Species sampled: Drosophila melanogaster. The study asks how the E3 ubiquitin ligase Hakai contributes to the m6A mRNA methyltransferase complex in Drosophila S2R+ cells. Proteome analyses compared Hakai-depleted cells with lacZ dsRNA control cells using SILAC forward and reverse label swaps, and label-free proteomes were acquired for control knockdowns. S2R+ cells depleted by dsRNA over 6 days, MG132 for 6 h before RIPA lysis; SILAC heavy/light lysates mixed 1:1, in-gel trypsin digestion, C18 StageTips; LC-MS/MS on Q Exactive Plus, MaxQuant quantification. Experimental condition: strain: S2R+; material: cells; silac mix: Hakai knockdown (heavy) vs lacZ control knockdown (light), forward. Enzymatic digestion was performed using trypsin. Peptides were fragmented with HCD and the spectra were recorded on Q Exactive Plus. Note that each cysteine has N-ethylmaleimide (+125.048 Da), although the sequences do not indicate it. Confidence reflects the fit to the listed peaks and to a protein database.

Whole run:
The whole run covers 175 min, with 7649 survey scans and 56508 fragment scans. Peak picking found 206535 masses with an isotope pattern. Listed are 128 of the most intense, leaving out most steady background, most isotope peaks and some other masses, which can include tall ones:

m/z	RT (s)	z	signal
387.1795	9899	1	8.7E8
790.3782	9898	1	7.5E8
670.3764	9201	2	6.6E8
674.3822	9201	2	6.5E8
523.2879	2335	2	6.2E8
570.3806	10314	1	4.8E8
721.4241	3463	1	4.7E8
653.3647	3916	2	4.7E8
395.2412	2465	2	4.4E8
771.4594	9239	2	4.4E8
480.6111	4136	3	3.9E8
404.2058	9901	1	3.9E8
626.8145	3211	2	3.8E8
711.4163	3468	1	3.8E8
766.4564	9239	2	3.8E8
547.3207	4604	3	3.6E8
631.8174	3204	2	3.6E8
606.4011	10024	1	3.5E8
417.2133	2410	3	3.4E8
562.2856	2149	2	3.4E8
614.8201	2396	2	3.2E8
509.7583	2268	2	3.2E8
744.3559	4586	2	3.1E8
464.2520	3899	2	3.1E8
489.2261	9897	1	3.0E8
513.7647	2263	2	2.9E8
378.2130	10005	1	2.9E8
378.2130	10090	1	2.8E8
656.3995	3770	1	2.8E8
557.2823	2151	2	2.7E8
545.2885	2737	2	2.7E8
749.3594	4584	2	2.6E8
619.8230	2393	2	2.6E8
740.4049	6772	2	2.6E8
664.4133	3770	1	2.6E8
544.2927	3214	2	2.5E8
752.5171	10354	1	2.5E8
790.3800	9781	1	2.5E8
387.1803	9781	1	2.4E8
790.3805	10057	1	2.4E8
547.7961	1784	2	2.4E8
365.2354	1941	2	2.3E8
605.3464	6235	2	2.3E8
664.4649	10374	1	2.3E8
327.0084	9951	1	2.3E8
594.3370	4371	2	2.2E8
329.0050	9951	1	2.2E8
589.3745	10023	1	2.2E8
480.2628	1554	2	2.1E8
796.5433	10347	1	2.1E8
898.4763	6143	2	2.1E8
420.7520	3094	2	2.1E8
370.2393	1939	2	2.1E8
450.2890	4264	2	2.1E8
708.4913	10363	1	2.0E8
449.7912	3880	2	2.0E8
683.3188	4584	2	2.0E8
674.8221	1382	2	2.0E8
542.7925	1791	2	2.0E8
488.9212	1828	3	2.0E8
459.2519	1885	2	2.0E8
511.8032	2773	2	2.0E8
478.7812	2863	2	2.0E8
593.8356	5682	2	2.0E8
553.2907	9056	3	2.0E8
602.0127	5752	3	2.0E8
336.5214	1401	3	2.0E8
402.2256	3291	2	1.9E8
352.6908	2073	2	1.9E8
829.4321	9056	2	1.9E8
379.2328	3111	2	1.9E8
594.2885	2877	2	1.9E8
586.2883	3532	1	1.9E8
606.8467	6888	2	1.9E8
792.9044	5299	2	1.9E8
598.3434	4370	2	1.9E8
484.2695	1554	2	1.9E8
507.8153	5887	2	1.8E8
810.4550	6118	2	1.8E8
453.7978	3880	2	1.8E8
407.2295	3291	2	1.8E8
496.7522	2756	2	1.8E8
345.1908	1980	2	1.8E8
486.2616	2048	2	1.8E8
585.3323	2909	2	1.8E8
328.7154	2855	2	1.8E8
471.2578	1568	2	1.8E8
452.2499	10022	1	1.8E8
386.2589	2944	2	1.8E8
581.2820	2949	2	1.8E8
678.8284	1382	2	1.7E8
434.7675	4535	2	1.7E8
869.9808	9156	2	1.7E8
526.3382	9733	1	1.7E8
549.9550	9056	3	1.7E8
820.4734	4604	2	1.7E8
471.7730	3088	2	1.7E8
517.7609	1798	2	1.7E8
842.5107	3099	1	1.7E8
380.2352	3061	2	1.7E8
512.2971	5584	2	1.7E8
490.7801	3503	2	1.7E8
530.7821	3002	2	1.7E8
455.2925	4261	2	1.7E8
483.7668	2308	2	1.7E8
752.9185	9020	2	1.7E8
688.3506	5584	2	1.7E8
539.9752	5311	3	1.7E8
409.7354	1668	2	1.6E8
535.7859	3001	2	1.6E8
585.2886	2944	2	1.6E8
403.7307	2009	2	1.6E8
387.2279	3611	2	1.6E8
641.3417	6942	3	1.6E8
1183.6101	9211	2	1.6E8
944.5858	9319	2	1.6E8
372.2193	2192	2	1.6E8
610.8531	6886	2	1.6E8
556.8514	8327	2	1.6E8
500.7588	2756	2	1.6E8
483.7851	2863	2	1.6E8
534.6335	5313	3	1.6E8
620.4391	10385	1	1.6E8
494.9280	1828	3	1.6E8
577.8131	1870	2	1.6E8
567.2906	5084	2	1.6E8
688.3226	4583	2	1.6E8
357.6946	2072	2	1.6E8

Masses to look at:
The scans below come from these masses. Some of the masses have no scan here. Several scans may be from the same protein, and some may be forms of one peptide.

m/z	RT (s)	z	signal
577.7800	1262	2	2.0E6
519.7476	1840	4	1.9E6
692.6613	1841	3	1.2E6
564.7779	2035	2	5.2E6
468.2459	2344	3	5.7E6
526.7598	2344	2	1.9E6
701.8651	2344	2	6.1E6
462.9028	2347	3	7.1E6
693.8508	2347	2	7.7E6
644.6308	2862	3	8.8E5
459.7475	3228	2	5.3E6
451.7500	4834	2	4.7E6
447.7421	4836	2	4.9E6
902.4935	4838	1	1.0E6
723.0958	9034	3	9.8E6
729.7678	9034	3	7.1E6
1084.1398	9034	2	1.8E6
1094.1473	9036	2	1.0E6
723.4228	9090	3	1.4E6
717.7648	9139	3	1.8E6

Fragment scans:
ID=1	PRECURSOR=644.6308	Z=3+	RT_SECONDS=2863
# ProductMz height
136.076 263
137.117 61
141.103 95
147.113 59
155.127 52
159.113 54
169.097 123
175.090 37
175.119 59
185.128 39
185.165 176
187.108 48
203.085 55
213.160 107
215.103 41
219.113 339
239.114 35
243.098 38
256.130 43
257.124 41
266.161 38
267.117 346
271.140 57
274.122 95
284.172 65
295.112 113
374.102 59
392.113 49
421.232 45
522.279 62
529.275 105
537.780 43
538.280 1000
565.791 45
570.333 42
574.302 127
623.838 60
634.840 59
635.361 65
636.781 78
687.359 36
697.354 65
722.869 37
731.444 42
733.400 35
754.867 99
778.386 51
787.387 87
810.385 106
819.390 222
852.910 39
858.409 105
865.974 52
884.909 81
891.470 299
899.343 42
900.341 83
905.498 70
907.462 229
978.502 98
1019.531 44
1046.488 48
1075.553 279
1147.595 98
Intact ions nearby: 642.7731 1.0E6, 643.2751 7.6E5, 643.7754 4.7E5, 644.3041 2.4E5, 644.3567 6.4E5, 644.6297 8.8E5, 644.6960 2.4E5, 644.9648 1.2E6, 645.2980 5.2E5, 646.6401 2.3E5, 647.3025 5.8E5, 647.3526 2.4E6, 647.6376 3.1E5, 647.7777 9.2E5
Potential peptides:
- YMEDM(ox)VGGQGNVLTHHK - firm
Explained peaks: {"267.12": "a2", "136.08": "immonium Y", "819.39": "y15(2+)", "574.30": "y11(2+)", "295.11": "b2", "810.39": "y15-H2O(2+)", "754.87": "y14(2+)", "1147.60": "y11", "787.39": "y15-CH4SO(2+)", "884.91": "y16(2+)", "905.50": "y8", "284.17": "y2", "635.36": "y5", "697.35": "y13(2+)", "522.28": "y4", "623.84": "y12(2+)", "374.10": "internal-EDM(ox)-H2O", "147.11": "y1", "271.14": "internal-GNV", "392.11": "internal-EDM(ox)", "565.79": "y11-NH3(2+)", "421.23": "y3", "852.91": "y16-CH4SO(2+)", "266.16": "y2-H2O", "722.87": "y14-CH4SO(2+)"}

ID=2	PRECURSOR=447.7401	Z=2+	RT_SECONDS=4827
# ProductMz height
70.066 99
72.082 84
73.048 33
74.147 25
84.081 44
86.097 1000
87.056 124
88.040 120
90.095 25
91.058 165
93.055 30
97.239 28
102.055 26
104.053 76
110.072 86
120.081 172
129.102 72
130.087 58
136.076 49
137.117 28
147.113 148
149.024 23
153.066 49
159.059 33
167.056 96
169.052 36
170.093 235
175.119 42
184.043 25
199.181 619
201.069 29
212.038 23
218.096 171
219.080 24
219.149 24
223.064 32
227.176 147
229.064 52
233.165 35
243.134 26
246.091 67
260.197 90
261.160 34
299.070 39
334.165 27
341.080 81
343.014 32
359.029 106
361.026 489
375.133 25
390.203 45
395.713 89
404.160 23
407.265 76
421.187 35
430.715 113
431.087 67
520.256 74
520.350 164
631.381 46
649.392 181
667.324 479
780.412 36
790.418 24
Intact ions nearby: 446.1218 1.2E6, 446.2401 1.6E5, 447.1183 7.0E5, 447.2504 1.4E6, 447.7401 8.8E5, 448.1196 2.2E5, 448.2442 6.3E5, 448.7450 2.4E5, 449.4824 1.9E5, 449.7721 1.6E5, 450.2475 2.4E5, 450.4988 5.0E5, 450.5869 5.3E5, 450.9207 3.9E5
Potential peptides:
- NMEIFIK - good
Explained peaks: {"86.10": "immonium L/I", "649.39": "y5", "120.08": "immonium F", "218.10": "a2", "520.35": "y4", "147.11": "y1", "87.06": "a1", "260.20": "y2", "104.05": "immonium M", "407.27": "y3", "129.10": "y1-H2O", "246.09": "b2", "130.09": "y1-NH3", "229.06": "b2-NH3", "631.38": "y5-H2O", "390.20": "internal-EIF", "84.08": "immonium K-NH3", "102.06": "immonium E", "375.13": "b3"}

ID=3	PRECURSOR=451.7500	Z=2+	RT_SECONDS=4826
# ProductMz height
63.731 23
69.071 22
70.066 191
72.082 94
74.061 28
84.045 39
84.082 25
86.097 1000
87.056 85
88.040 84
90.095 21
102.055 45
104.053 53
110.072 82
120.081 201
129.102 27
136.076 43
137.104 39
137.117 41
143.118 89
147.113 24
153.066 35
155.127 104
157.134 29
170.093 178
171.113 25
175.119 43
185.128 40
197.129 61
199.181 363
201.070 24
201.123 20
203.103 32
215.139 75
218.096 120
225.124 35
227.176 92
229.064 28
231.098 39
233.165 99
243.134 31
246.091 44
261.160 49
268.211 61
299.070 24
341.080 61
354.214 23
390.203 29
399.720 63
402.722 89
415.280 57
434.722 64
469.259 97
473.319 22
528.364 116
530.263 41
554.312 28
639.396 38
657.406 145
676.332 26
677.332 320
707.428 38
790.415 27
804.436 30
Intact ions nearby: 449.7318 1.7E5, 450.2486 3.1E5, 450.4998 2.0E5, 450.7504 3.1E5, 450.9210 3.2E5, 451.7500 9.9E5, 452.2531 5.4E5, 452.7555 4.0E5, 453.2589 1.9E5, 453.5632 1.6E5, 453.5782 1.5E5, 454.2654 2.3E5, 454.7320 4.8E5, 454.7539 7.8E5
Compared with scan 2, this peptide measures about 8.02 Da heavier. Shared peaks include that scan's b2. Shifted by that mass: that scan's y1 to 155.13, y2 to 268.21, y3 to 415.28, y4 to 528.36, y5 to 657.41.
Potential peptides:
- NMEIFIK(+8) - good
Explained peaks: {"86.10": "immonium L/I", "120.08": "immonium F", "657.41": "y5", "218.10": "a2", "528.36": "y4", "155.13": "y1", "87.06": "a1", "268.21": "y2", "415.28": "y3", "104.05": "immonium M", "102.06": "immonium E", "246.09": "b2", "137.12": "y1-H2O", "84.05": "immonium E-H2O", "639.40": "y5-H2O", "390.20": "internal-EIF", "229.06": "b2-NH3"}

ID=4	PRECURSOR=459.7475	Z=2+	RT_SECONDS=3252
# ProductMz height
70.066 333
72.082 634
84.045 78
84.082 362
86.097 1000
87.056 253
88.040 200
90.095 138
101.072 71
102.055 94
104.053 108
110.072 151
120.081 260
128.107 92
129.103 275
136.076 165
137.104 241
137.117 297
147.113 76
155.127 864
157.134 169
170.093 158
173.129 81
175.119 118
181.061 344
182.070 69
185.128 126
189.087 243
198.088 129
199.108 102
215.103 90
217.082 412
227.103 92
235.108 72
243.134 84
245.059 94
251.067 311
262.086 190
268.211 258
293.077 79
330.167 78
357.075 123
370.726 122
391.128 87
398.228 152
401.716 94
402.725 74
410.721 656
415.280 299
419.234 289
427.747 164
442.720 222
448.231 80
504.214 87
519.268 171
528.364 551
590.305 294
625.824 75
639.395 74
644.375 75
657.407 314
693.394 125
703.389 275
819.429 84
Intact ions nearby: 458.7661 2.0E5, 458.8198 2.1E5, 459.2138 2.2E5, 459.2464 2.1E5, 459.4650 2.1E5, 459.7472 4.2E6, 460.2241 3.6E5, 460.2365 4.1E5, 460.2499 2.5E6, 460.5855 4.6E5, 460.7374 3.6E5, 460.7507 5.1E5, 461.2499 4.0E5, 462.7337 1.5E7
Against scan 3, the neutral mass is about 16.00 Da heavier. Shared peaks include that scan's y1, y2, y3, y4 and y5. Shifted by that mass: scan 3's b2 to 262.09.
Potential peptides:
- NM(ox)EIFIK(+8) - firm
Explained peaks: {"86.10": "immonium L/I", "155.13": "y1", "528.36": "y4", "657.41": "y5", "415.28": "y3", "137.12": "y1-H2O", "120.08": "immonium F", "268.21": "y2", "87.06": "a1", "262.09": "b2", "427.75": "precursor-CH4SO(2+)", "198.09": "b2-CH4SO", "370.73": "y6-CH4SO(2+)", "104.05": "immonium M", "245.06": "b2-NH3", "102.06": "immonium E", "391.13": "b3", "504.21": "b4", "84.05": "immonium E-H2O", "402.73": "y6(2+)", "639.40": "y5-H2O"}

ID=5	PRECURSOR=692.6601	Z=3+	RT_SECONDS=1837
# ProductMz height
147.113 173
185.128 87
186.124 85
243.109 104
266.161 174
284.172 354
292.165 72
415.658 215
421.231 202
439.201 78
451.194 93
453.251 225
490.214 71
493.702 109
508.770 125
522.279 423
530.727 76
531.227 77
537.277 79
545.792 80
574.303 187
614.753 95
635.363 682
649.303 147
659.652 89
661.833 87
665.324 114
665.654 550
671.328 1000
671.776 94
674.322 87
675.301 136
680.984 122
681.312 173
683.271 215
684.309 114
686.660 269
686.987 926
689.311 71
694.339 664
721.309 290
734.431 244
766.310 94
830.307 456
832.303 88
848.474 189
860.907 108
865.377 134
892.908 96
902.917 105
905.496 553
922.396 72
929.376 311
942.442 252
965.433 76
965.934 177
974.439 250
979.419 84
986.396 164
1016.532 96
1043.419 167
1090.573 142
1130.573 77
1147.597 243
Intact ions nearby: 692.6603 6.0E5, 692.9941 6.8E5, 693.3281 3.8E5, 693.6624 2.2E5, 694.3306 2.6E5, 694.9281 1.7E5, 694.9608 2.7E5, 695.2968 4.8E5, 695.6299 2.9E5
Relative to scan 1, the neutral mass is about 144.09 Da heavier. Recurring here: scan 1's y1, y2, y3, y4, y5, y8, y11 and y11(2+). Moved by the same mass: that scan's b2 to 439.20 (b3 here).
Potential peptides:
- KYM(ox)EDM(ox)VGGQGNVLTHHK - firm
Explained peaks: {"671.33": "precursor-CH4SO(3+)", "686.99": "precursor-NH3(3+)", "635.36": "y5", "905.50": "y8", "830.31": "b6", "522.28": "y4", "284.17": "y2", "929.38": "b7", "721.31": "b13(2+)", "686.66": "precursor-H2O(3+)", "942.44": "y17-CH4SO(2+)", "974.44": "y17(2+)", "734.43": "y6", "1147.60": "y11", "453.25": "y8(2+)", "415.66": "b6(2+)", "683.27": "b5", "421.23": "y3", "848.47": "y7", "574.30": "y11(2+)", "965.93": "y17-NH3(2+)", "266.16": "y2-H2O", "147.11": "y1", "1043.42": "b9", "986.40": "b8", "1090.57": "y10", "865.38": "b7-CH4SO", "508.77": "y9-NH3(2+)", "493.70": "b8(2+)", "860.91": "y16-CH4SO(2+)", "243.11": "internal-GGQ", "1016.53": "y9-NH3", "892.91": "y16(2+)", "614.75": "b11(2+)", "766.31": "b6-CH4SO", "671.78": "b12(2+)", "979.42": "b9-CH4SO", "545.79": "y10(2+)", "537.28": "y10-NH3(2+)", "439.20": "b3", "1130.57": "y11-NH3", "965.43": "b17(2+)", "922.40": "b8-CH4SO", "292.17": "b2"}

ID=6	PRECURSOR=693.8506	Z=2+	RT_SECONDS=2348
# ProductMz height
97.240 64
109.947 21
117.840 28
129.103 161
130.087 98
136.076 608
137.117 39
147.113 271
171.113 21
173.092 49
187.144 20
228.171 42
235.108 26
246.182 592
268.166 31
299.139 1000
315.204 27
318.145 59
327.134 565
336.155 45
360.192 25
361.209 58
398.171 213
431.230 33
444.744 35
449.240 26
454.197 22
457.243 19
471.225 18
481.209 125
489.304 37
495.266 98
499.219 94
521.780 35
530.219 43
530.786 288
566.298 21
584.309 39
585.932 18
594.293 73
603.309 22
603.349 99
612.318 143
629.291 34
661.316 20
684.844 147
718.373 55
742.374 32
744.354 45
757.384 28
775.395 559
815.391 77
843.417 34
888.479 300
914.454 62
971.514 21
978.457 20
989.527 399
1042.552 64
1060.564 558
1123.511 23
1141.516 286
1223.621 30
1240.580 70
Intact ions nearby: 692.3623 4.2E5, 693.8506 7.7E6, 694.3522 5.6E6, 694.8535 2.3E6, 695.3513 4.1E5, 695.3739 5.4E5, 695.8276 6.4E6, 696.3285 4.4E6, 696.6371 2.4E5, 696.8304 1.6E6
Potential peptides:
- YYATLGDNKDVK - firm
Explained peaks: {"299.14": "a2", "136.08": "immonium Y", "246.18": "y2", "327.13": "b2", "775.40": "y7", "1060.56": "y10", "989.53": "y9", "888.48": "y8", "530.79": "y10(2+)", "1141.52": "b10", "147.11": "y1", "398.17": "b3", "129.10": "y1-H2O", "684.84": "precursor-H2O(2+)", "612.32": "y11(2+)", "481.21": "b4-H2O", "603.35": "y5", "495.27": "y9(2+)", "130.09": "y1-NH3", "499.22": "b4", "594.29": "b5-H2O", "1240.58": "b11", "1042.55": "y10-H2O", "318.15": "internal-YAT-H2O", "361.21": "y3", "718.37": "y6", "173.09": "internal-AT", "336.16": "internal-YAT", "228.17": "y2-H2O", "489.30": "y4", "444.74": "y8(2+)", "521.78": "y10-H2O(2+)", "1223.62": "y11", "757.38": "y7-H2O", "449.24": "internal-YATL", "235.11": "internal-YA", "1123.51": "b10-H2O", "603.31": "y11-H2O(2+)", "171.11": "internal-LG", "971.51": "y9-H2O", "457.24": "internal-NKDV", "471.23": "a4"}

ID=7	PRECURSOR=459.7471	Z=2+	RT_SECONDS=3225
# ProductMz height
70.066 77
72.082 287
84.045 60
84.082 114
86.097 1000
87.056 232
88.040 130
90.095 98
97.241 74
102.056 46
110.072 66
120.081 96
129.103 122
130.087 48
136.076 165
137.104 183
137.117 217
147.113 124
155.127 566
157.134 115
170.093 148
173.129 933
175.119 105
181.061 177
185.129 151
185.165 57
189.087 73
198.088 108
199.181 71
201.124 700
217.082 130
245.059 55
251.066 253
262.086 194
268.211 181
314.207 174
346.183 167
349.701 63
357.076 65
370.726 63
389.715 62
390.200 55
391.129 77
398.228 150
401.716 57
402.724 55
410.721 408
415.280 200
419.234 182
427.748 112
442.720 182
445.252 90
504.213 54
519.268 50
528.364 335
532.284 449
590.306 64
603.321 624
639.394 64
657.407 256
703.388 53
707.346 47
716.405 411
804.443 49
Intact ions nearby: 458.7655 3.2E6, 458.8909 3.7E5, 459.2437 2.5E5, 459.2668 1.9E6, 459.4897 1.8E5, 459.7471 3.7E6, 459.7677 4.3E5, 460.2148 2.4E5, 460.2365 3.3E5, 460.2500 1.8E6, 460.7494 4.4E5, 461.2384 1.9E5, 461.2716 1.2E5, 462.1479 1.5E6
Same precursor as scan 4 and at about the same time. Recurring here: scan 4's b3, b4, y1, y2, y3, y4, y5 and y6(2+).
Potential peptides:
- NM(ox)EIFIK(+8) - firm
Explained peaks: {"86.10": "immonium L/I", "155.13": "y1", "528.36": "y4", "657.41": "y5", "87.06": "a1", "137.12": "y1-H2O", "415.28": "y3", "262.09": "b2", "268.21": "y2", "427.75": "precursor-CH4SO(2+)", "198.09": "b2-CH4SO", "120.08": "immonium F", "391.13": "b3", "639.39": "y5-H2O", "370.73": "y6-CH4SO(2+)", "84.05": "immonium E-H2O", "390.20": "internal-EIF", "402.72": "y6(2+)", "245.06": "b2-NH3", "504.21": "b4", "804.44": "y6", "102.06": "immonium E"}

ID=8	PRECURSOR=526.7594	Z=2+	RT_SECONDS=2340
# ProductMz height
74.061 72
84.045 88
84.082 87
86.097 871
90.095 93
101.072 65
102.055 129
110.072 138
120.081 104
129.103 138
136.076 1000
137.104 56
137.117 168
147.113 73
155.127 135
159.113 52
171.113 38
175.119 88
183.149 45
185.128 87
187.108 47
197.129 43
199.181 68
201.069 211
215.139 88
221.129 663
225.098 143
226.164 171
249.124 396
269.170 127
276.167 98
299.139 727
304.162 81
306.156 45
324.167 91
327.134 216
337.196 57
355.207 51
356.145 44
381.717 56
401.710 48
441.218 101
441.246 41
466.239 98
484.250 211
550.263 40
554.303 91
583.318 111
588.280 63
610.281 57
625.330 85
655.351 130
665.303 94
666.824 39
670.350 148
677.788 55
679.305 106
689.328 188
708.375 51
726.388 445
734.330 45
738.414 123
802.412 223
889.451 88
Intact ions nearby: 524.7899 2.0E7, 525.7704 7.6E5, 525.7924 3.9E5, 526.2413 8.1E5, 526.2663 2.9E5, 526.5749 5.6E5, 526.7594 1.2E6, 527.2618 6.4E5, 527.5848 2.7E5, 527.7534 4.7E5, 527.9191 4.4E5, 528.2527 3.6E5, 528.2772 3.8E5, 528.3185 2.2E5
Relative to scan 6, the neutral mass is about 334.18 Da lighter. Shared peaks include that scan's b2. Shifted by that mass: that scan's y4 to 155.13 (y1 here), y5 to 269.17 (y2 here), y7 to 441.22 (y4 here), y8 to 554.30 (y5 here), y9 to 655.35 (y6 here).
Potential peptides:
- YYATLGDNK(+8) - good
Explained peaks: {"136.08": "immonium Y", "86.10": "immonium L/I", "299.14": "a2", "726.39": "y7", "327.13": "b2", "137.12": "y1-H2O", "155.13": "y1", "655.35": "y6", "269.17": "y2", "441.22": "y4", "554.30": "y5", "889.45": "y8", "215.14": "internal-TL", "74.06": "immonium T", "708.38": "y7-H2O", "197.13": "internal-TL-H2O", "171.11": "internal-LG"}

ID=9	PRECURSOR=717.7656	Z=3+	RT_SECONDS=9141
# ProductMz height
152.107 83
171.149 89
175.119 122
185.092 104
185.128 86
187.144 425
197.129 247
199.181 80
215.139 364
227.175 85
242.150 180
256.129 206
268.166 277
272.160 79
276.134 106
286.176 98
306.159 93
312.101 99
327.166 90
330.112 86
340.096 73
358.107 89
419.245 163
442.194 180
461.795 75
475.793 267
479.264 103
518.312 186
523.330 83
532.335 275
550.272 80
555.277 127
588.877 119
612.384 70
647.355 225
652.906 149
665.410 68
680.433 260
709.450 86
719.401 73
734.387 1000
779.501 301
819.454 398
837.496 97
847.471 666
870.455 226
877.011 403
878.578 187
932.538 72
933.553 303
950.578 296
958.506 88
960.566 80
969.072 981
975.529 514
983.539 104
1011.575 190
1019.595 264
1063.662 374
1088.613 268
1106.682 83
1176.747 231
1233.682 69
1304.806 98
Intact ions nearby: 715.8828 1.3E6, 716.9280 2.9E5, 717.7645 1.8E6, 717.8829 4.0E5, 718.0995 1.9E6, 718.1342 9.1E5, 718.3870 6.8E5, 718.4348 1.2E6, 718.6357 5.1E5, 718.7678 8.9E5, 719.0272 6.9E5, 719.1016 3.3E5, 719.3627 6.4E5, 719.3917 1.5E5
Potential peptides:
- LTALGRPQLLLQLSEVIMR - firm
Explained peaks: {"734.39": "y6", "969.07": "y17(2+)", "847.47": "y7", "975.53": "y8", "187.14": "a2", "877.01": "y15(2+)", "1063.66": "b10", "215.14": "b2", "933.55": "y16(2+)", "950.58": "b9", "268.17": "b3-H2O", "532.34": "b10(2+)", "1088.61": "y9", "475.79": "b9(2+)", "1019.60": "y18(2+)", "197.13": "b2-H2O", "1176.75": "b11", "647.36": "y5", "518.31": "y4", "242.15": "internal-QL", "419.25": "y3", "652.91": "b12(2+)", "175.12": "y1", "588.88": "b11(2+)", "479.26": "y8-H2O(2+)", "286.18": "b3", "1304.81": "b12", "837.50": "b8", "306.16": "y2", "958.51": "y8-NH3", "185.13": "internal-AL", "227.18": "internal-LL", "523.33": "b10-H2O(2+)", "960.57": "y17-NH3(2+)", "199.18": "internal-LL-CO", "612.38": "b6"}

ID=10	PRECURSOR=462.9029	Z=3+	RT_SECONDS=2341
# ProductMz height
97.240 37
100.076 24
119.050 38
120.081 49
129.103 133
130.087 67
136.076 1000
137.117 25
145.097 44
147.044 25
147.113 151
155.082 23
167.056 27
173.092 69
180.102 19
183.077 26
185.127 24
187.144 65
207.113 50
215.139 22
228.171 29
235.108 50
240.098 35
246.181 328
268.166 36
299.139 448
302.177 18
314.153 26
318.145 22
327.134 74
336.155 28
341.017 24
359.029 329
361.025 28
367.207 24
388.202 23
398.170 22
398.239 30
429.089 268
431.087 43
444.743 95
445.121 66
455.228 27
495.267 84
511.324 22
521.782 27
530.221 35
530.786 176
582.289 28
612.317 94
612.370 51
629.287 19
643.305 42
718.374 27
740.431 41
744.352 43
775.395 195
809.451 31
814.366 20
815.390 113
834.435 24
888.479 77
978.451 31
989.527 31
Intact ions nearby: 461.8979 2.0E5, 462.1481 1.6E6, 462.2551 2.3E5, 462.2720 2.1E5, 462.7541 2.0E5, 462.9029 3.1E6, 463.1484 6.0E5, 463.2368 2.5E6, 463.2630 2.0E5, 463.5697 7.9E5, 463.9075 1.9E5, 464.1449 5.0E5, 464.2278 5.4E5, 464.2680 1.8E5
The same neutral mass as scan 6, at another charge and at about the same time. The peaks in common include that scan's y6, y7, y8, y8(2+), y9, y9(2+), y10(2+) and y11(2+).
Potential peptides:
- YYATLGDNKDVK - firm
Explained peaks: {"136.08": "immonium Y", "299.14": "a2", "246.18": "y2", "775.40": "y7", "530.79": "y10(2+)", "147.11": "y1", "129.10": "y1-H2O", "444.74": "y8(2+)", "612.32": "y11(2+)", "495.27": "y9(2+)", "888.48": "y8", "327.13": "b2", "173.09": "internal-AT", "130.09": "y1-NH3", "187.14": "internal-TL-CO", "207.11": "internal-YA-CO", "235.11": "internal-YA", "145.10": "internal-AT-CO", "989.53": "y9", "228.17": "y2-H2O", "336.16": "internal-YAT", "718.37": "y6", "521.78": "y10-H2O(2+)", "155.08": "internal-AT-H2O", "388.20": "y7(2+)", "215.14": "internal-TL", "398.17": "b3", "318.15": "internal-YAT-H2O", "302.18": "y5(2+)"}

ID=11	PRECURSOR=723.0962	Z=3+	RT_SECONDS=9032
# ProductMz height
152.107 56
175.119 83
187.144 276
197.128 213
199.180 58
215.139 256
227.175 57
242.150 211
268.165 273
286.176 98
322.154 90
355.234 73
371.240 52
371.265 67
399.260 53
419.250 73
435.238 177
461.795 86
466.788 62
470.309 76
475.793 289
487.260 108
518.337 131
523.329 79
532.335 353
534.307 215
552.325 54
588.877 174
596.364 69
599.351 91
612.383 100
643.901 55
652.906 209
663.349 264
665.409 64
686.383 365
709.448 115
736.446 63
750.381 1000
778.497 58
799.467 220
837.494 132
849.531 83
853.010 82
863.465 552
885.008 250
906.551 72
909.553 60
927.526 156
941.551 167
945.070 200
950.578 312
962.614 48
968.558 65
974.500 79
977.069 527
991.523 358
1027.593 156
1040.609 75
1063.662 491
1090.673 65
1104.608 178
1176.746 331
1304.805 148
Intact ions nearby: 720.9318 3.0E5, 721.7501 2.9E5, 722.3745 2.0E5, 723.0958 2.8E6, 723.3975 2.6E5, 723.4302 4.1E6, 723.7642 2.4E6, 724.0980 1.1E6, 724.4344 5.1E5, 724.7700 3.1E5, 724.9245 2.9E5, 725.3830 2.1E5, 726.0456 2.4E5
Compared with scan 9, the neutral mass is about 15.99 Da heavier. The peaks in common include that scan's b9(2+), b10, b10(2+), b11, b11(2+), b12, b12(2+) and y1. Moved by the same mass: scan 9's y2 to 322.15, y3 to 435.24, y4 to 534.31, y5 to 663.35, y6 to 750.38.
Potential peptides:
- LTALGRPQLLLQLSEVIM(ox)R - firm
Explained peaks: {"750.38": "y6", "863.47": "y7", "977.07": "y17(2+)", "1063.66": "b10", "686.38": "y6-CH4SO", "991.52": "y8", "532.34": "b10(2+)", "1176.75": "b11", "950.58": "b9", "475.79": "b9(2+)", "187.14": "a2", "268.17": "b3-H2O", "663.35": "y5", "215.14": "b2", "885.01": "y15(2+)", "799.47": "y7-CH4SO", "534.31": "y4", "197.13": "b2-H2O", "242.15": "internal-QL", "652.91": "b12(2+)", "945.07": "y17-CH4SO(2+)", "1104.61": "y9", "435.24": "y3", "588.88": "b11(2+)", "941.55": "y16(2+)", "1027.59": "y18(2+)", "927.53": "y8-CH4SO", "1304.81": "b12", "837.49": "b8", "487.26": "y8-H2O(2+)", "612.38": "b6", "286.18": "b3", "599.35": "y5-CH4SO", "322.15": "y2", "175.12": "y1", "853.01": "y15-CH4SO(2+)", "974.50": "y8-NH3", "523.33": "b10-H2O(2+)", "470.31": "y4-CH4SO", "1040.61": "y9-CH4SO", "355.23": "internal-QLL", "419.25": "b8(2+)", "371.27": "a4", "968.56": "y17-NH3(2+)", "466.79": "b9-H2O(2+)", "909.55": "y16-CH4SO(2+)", "199.18": "internal-LL-CO", "227.18": "internal-LL", "643.90": "b12-H2O(2+)", "399.26": "b4", "371.24": "y3-CH4SO"}

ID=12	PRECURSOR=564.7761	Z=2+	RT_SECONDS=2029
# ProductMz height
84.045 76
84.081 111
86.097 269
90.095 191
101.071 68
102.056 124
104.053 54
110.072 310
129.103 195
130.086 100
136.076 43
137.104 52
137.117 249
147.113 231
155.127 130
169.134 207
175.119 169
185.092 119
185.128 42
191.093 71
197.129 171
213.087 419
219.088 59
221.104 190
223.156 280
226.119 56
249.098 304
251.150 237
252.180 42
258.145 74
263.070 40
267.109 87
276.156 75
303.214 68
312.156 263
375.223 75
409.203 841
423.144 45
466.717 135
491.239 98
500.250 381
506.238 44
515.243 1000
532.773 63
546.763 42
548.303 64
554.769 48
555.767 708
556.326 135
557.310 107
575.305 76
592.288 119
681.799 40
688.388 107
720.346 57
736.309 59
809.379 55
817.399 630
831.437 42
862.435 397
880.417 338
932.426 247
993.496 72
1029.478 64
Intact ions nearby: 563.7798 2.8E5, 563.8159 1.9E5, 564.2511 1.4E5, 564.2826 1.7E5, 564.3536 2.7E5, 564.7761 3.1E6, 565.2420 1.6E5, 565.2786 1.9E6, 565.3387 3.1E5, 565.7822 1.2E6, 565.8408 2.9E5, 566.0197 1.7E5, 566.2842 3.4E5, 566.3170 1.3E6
Potential peptides:
- VPDPQTGQMR - firm
Explained peaks: {"515.24": "y9(2+)", "555.77": "precursor-H2O(2+)", "817.40": "y7", "213.09": "internal-PD", "312.16": "b3", "932.43": "y8", "169.13": "a2", "197.13": "b2", "175.12": "y1", "466.72": "y8(2+)", "185.09": "internal-PD-CO", "592.29": "y5", "491.24": "y4", "84.05": "immonium Q-NH3", "101.07": "immonium Q", "1029.48": "y9", "720.35": "y6", "226.12": "internal-PQ", "104.05": "immonium M", "506.24": "y9-H2O(2+)"}

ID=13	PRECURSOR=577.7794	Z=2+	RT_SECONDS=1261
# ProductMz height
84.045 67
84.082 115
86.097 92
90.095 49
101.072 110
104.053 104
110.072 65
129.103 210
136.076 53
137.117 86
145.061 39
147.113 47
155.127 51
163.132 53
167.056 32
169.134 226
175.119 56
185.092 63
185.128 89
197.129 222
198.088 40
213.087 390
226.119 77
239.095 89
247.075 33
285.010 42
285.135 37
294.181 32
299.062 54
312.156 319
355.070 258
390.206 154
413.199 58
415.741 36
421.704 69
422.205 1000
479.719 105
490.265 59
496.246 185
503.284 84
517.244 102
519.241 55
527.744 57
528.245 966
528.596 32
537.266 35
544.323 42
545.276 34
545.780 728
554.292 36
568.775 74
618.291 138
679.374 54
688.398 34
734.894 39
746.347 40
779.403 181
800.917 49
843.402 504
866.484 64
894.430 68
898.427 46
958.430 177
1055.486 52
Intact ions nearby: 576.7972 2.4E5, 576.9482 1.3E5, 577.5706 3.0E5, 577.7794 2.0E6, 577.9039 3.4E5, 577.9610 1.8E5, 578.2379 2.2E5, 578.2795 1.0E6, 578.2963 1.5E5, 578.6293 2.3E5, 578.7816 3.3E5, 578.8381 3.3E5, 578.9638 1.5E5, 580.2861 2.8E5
Compared with scan 12, the neutral mass is about 26.01 Da heavier. Recurring here: that scan's b2 and b3. Shifted by that mass: that scan's y4 to 517.24, y5 to 618.29, y6 to 746.35, y7 to 843.40, y8 to 958.43.
Potential peptides:
- VPDPQTGQM(ox)R(+10) - firm
Explained peaks: {"422.21": "y7(2+)", "528.25": "y9(2+)", "545.78": "precursor-CH4SO(2+)", "843.40": "y7", "213.09": "internal-PD", "312.16": "b3", "169.13": "a2", "197.13": "b2", "496.25": "y9-CH4SO(2+)", "779.40": "y7-CH4SO", "958.43": "y8", "390.21": "y7-CH4SO(2+)", "618.29": "y5", "101.07": "immonium Q", "479.72": "y8(2+)", "104.05": "immonium M", "517.24": "y4", "185.13": "y1", "226.12": "internal-PQ", "568.78": "precursor-H2O(2+)", "894.43": "y8-CH4SO", "84.05": "immonium Q-NH3", "185.09": "internal-PD-CO", "413.20": "y7-H2O(2+)", "519.24": "y9-H2O(2+)", "1055.49": "y9", "746.35": "y6", "554.29": "y5-CH4SO", "537.27": "b5"}

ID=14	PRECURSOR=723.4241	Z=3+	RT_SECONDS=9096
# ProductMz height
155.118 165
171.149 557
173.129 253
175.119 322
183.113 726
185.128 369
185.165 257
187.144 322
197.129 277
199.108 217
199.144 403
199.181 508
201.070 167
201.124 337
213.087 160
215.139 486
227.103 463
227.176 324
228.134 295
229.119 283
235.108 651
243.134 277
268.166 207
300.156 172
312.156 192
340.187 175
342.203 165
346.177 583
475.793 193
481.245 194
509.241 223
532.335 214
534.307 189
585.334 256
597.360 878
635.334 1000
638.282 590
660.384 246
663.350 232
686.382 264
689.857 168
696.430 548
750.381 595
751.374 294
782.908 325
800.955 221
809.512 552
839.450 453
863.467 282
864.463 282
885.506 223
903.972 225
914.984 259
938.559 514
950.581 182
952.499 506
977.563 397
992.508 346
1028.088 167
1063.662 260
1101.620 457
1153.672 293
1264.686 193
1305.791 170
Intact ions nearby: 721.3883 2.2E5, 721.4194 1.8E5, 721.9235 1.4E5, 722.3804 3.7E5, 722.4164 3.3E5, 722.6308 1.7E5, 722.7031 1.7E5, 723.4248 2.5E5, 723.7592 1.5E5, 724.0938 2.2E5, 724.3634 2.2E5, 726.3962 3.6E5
Relative to scan 11, this peptide measures about 0.98 Da heavier. Shared peaks include scan 11's b9(2+), b10, b10(2+), y1, y4, y5, y6 and y7. Moved by the same mass, divided by the ion's charge: scan 11's b12 to 1305.79, y8 to 992.51, y15(2+) to 885.51, y17(2+) to 977.56, y18(2+) to 1028.09.
Potential peptides:
- LTALGRPQLLLQ(deam)LSEVIM(ox)R - firm
Explained peaks: {"750.38": "y6", "215.14": "b2", "977.56": "y17(2+)", "992.51": "y8", "187.14": "a2", "175.12": "y1", "864.46": "y7 isotope", "863.47": "y7", "197.13": "b2-H2O", "686.38": "y6-CH4SO", "1063.66": "b10", "663.35": "y5", "885.51": "y15(2+)", "532.34": "b10(2+)", "268.17": "b3-H2O", "475.79": "b9(2+)", "534.31": "y4", "950.58": "b9", "1305.79": "b12", "1028.09": "y18(2+)", "342.20": "internal-EVI"}

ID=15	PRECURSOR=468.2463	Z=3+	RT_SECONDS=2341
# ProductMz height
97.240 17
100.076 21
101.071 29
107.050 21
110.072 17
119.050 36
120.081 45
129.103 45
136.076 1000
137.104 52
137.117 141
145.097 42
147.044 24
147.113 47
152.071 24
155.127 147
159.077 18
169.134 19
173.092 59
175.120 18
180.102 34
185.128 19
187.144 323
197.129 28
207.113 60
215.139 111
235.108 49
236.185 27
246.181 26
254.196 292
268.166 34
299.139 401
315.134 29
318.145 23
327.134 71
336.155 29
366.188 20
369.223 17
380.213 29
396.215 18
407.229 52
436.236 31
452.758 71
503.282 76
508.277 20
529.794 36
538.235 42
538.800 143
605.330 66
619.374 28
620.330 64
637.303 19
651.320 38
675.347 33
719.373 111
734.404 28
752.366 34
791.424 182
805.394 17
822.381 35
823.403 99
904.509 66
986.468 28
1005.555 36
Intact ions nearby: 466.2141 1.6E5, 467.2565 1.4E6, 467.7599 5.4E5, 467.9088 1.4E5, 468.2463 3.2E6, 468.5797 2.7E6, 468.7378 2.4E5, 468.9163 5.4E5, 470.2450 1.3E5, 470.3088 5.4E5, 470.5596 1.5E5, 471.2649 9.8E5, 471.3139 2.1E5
Compared with scan 10, the neutral mass is about 16.03 Da heavier. The peaks in common include scan 10's b2. Moved by the same mass, divided by the ion's charge: scan 10's y6 to 734.40, y7 to 791.42, y7(2+) to 396.22, y8 to 904.51, y8(2+) to 452.76.
Potential peptides:
- YYATLGDNK(+8)DVK(+8) - firm
Explained peaks: {"136.08": "immonium Y", "299.14": "a2", "187.14": "internal-TL-CO", "254.20": "y2", "791.42": "y7", "155.13": "y1", "538.80": "y10(2+)", "137.12": "y1-H2O", "215.14": "internal-TL", "503.28": "y9(2+)", "327.13": "b2", "452.76": "y8(2+)", "904.51": "y8", "620.33": "y11(2+)", "207.11": "internal-YA-CO", "173.09": "internal-AT", "235.11": "internal-YA", "145.10": "internal-AT-CO", "651.32": "b6-H2O", "529.79": "y10-H2O(2+)", "1005.56": "y9", "336.16": "internal-YAT", "734.40": "y6", "197.13": "internal-TL-H2O", "619.37": "y5", "236.19": "y2-H2O", "318.15": "internal-YAT-H2O", "366.19": "internal-DNK(+8)", "396.22": "y7(2+)", "369.22": "y3"}

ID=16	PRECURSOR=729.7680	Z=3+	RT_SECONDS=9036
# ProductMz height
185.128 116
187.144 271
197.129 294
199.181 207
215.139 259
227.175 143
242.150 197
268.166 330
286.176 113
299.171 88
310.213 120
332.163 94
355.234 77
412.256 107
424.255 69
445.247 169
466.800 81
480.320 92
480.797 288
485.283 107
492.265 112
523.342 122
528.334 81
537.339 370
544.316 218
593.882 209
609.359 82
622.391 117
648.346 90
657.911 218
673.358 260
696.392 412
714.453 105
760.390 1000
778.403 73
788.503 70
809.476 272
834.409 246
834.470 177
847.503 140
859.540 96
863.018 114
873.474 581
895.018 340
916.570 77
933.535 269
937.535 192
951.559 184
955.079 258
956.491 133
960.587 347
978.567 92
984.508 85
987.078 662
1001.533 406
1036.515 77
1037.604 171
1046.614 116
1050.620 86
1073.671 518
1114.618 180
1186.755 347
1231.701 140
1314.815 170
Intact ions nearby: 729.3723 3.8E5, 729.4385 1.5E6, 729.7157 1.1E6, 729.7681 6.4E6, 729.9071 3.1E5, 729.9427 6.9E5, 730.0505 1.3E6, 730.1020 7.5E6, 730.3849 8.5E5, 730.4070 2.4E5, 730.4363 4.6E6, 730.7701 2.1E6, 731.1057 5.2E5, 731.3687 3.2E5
Compared with scan 11, the neutral mass is about 20.02 Da heavier. The peaks in common include that scan's b2 and b3. Moved by the same mass, divided by the ion's charge: that scan's y15(2+) to 895.02, y16(2+) to 951.56, y17(2+) to 987.08, y18(2+) to 1037.60.
Potential peptides:
- LTALGR(+10)PQLLLQLSEVIM(ox)R(+10) - firm
Explained peaks: {"760.39": "y6", "987.08": "y17(2+)", "873.47": "y7", "1073.67": "b10", "696.39": "y6-CH4SO", "1001.53": "y8", "537.34": "b10(2+)", "960.59": "b9", "1186.76": "b11", "895.02": "y15(2+)", "268.17": "b3-H2O", "197.13": "b2-H2O", "480.80": "b9(2+)", "809.48": "y7-CH4SO", "187.14": "a2", "673.36": "y5", "215.14": "b2", "955.08": "y17-CH4SO(2+)", "657.91": "b12(2+)", "544.32": "y4", "593.88": "b11(2+)", "199.18": "internal-LL-CO", "242.15": "internal-QL", "937.54": "y8-CH4SO", "951.56": "y16(2+)", "1114.62": "y9", "1037.60": "y18(2+)", "1314.82": "b12", "445.25": "y3", "227.18": "internal-LL", "847.50": "b8", "622.39": "b6", "185.13": "y1", "863.02": "b16-H2O(2+)", "286.18": "b3", "492.27": "y8-H2O(2+)", "714.45": "b13(2+)", "332.16": "y2", "480.32": "y4-CH4SO", "978.57": "y17-NH3(2+)", "1050.62": "y9-CH4SO", "984.51": "y8-NH3", "609.36": "y5-CH4SO", "528.33": "b10-H2O(2+)", "355.23": "internal-QLL", "424.26": "b8(2+)"}

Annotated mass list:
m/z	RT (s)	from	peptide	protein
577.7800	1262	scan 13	VPDPQTGQM(ox)R(+10)	slgA
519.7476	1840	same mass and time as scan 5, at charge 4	KYM(ox)EDM(ox)VGGQGNVLTHHK	slgA
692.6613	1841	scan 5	KYM(ox)EDM(ox)VGGQGNVLTHHK	slgA
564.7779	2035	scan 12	VPDPQTGQMR	slgA
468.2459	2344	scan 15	YYATLGDNK(+8)DVK(+8)	slgA
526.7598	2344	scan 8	YYATLGDNK(+8)	slgA
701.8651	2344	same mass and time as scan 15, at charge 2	YYATLGDNK(+8)DVK(+8)	slgA
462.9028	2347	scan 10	YYATLGDNKDVK	slgA
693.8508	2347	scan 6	YYATLGDNKDVK	slgA
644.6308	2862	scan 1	YMEDM(ox)VGGQGNVLTHHK	slgA
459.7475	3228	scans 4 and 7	NM(ox)EIFIK(+8)	slgA
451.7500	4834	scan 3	NMEIFIK(+8)	slgA
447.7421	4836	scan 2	NMEIFIK	slgA
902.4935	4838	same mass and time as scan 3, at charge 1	NMEIFIK(+8)	slgA
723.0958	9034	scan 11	LTALGRPQLLLQLSEVIM(ox)R	slgA
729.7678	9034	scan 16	LTALGR(+10)PQLLLQLSEVIM(ox)R(+10)	slgA
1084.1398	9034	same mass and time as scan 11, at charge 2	LTALGRPQLLLQLSEVIM(ox)R	slgA
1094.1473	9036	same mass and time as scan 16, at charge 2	LTALGR(+10)PQLLLQLSEVIM(ox)R(+10)	slgA
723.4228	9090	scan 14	LTALGRPQLLLQ(deam)LSEVIM(ox)R	slgA
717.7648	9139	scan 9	LTALGRPQLLLQLSEVIMR	slgA

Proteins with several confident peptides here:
- Scans 1, 2, 3, 4, 5, 6, 7, 8, 9, 10, 11, 12, 13, 14, 15 and 16: 7 peptides of Proline dehydrogenase 1, mitochondrial (slgA, Q04499). These scans cover residues 272-278, 309-327, 330-347, 355-366 and 401-410 of its 681 residues.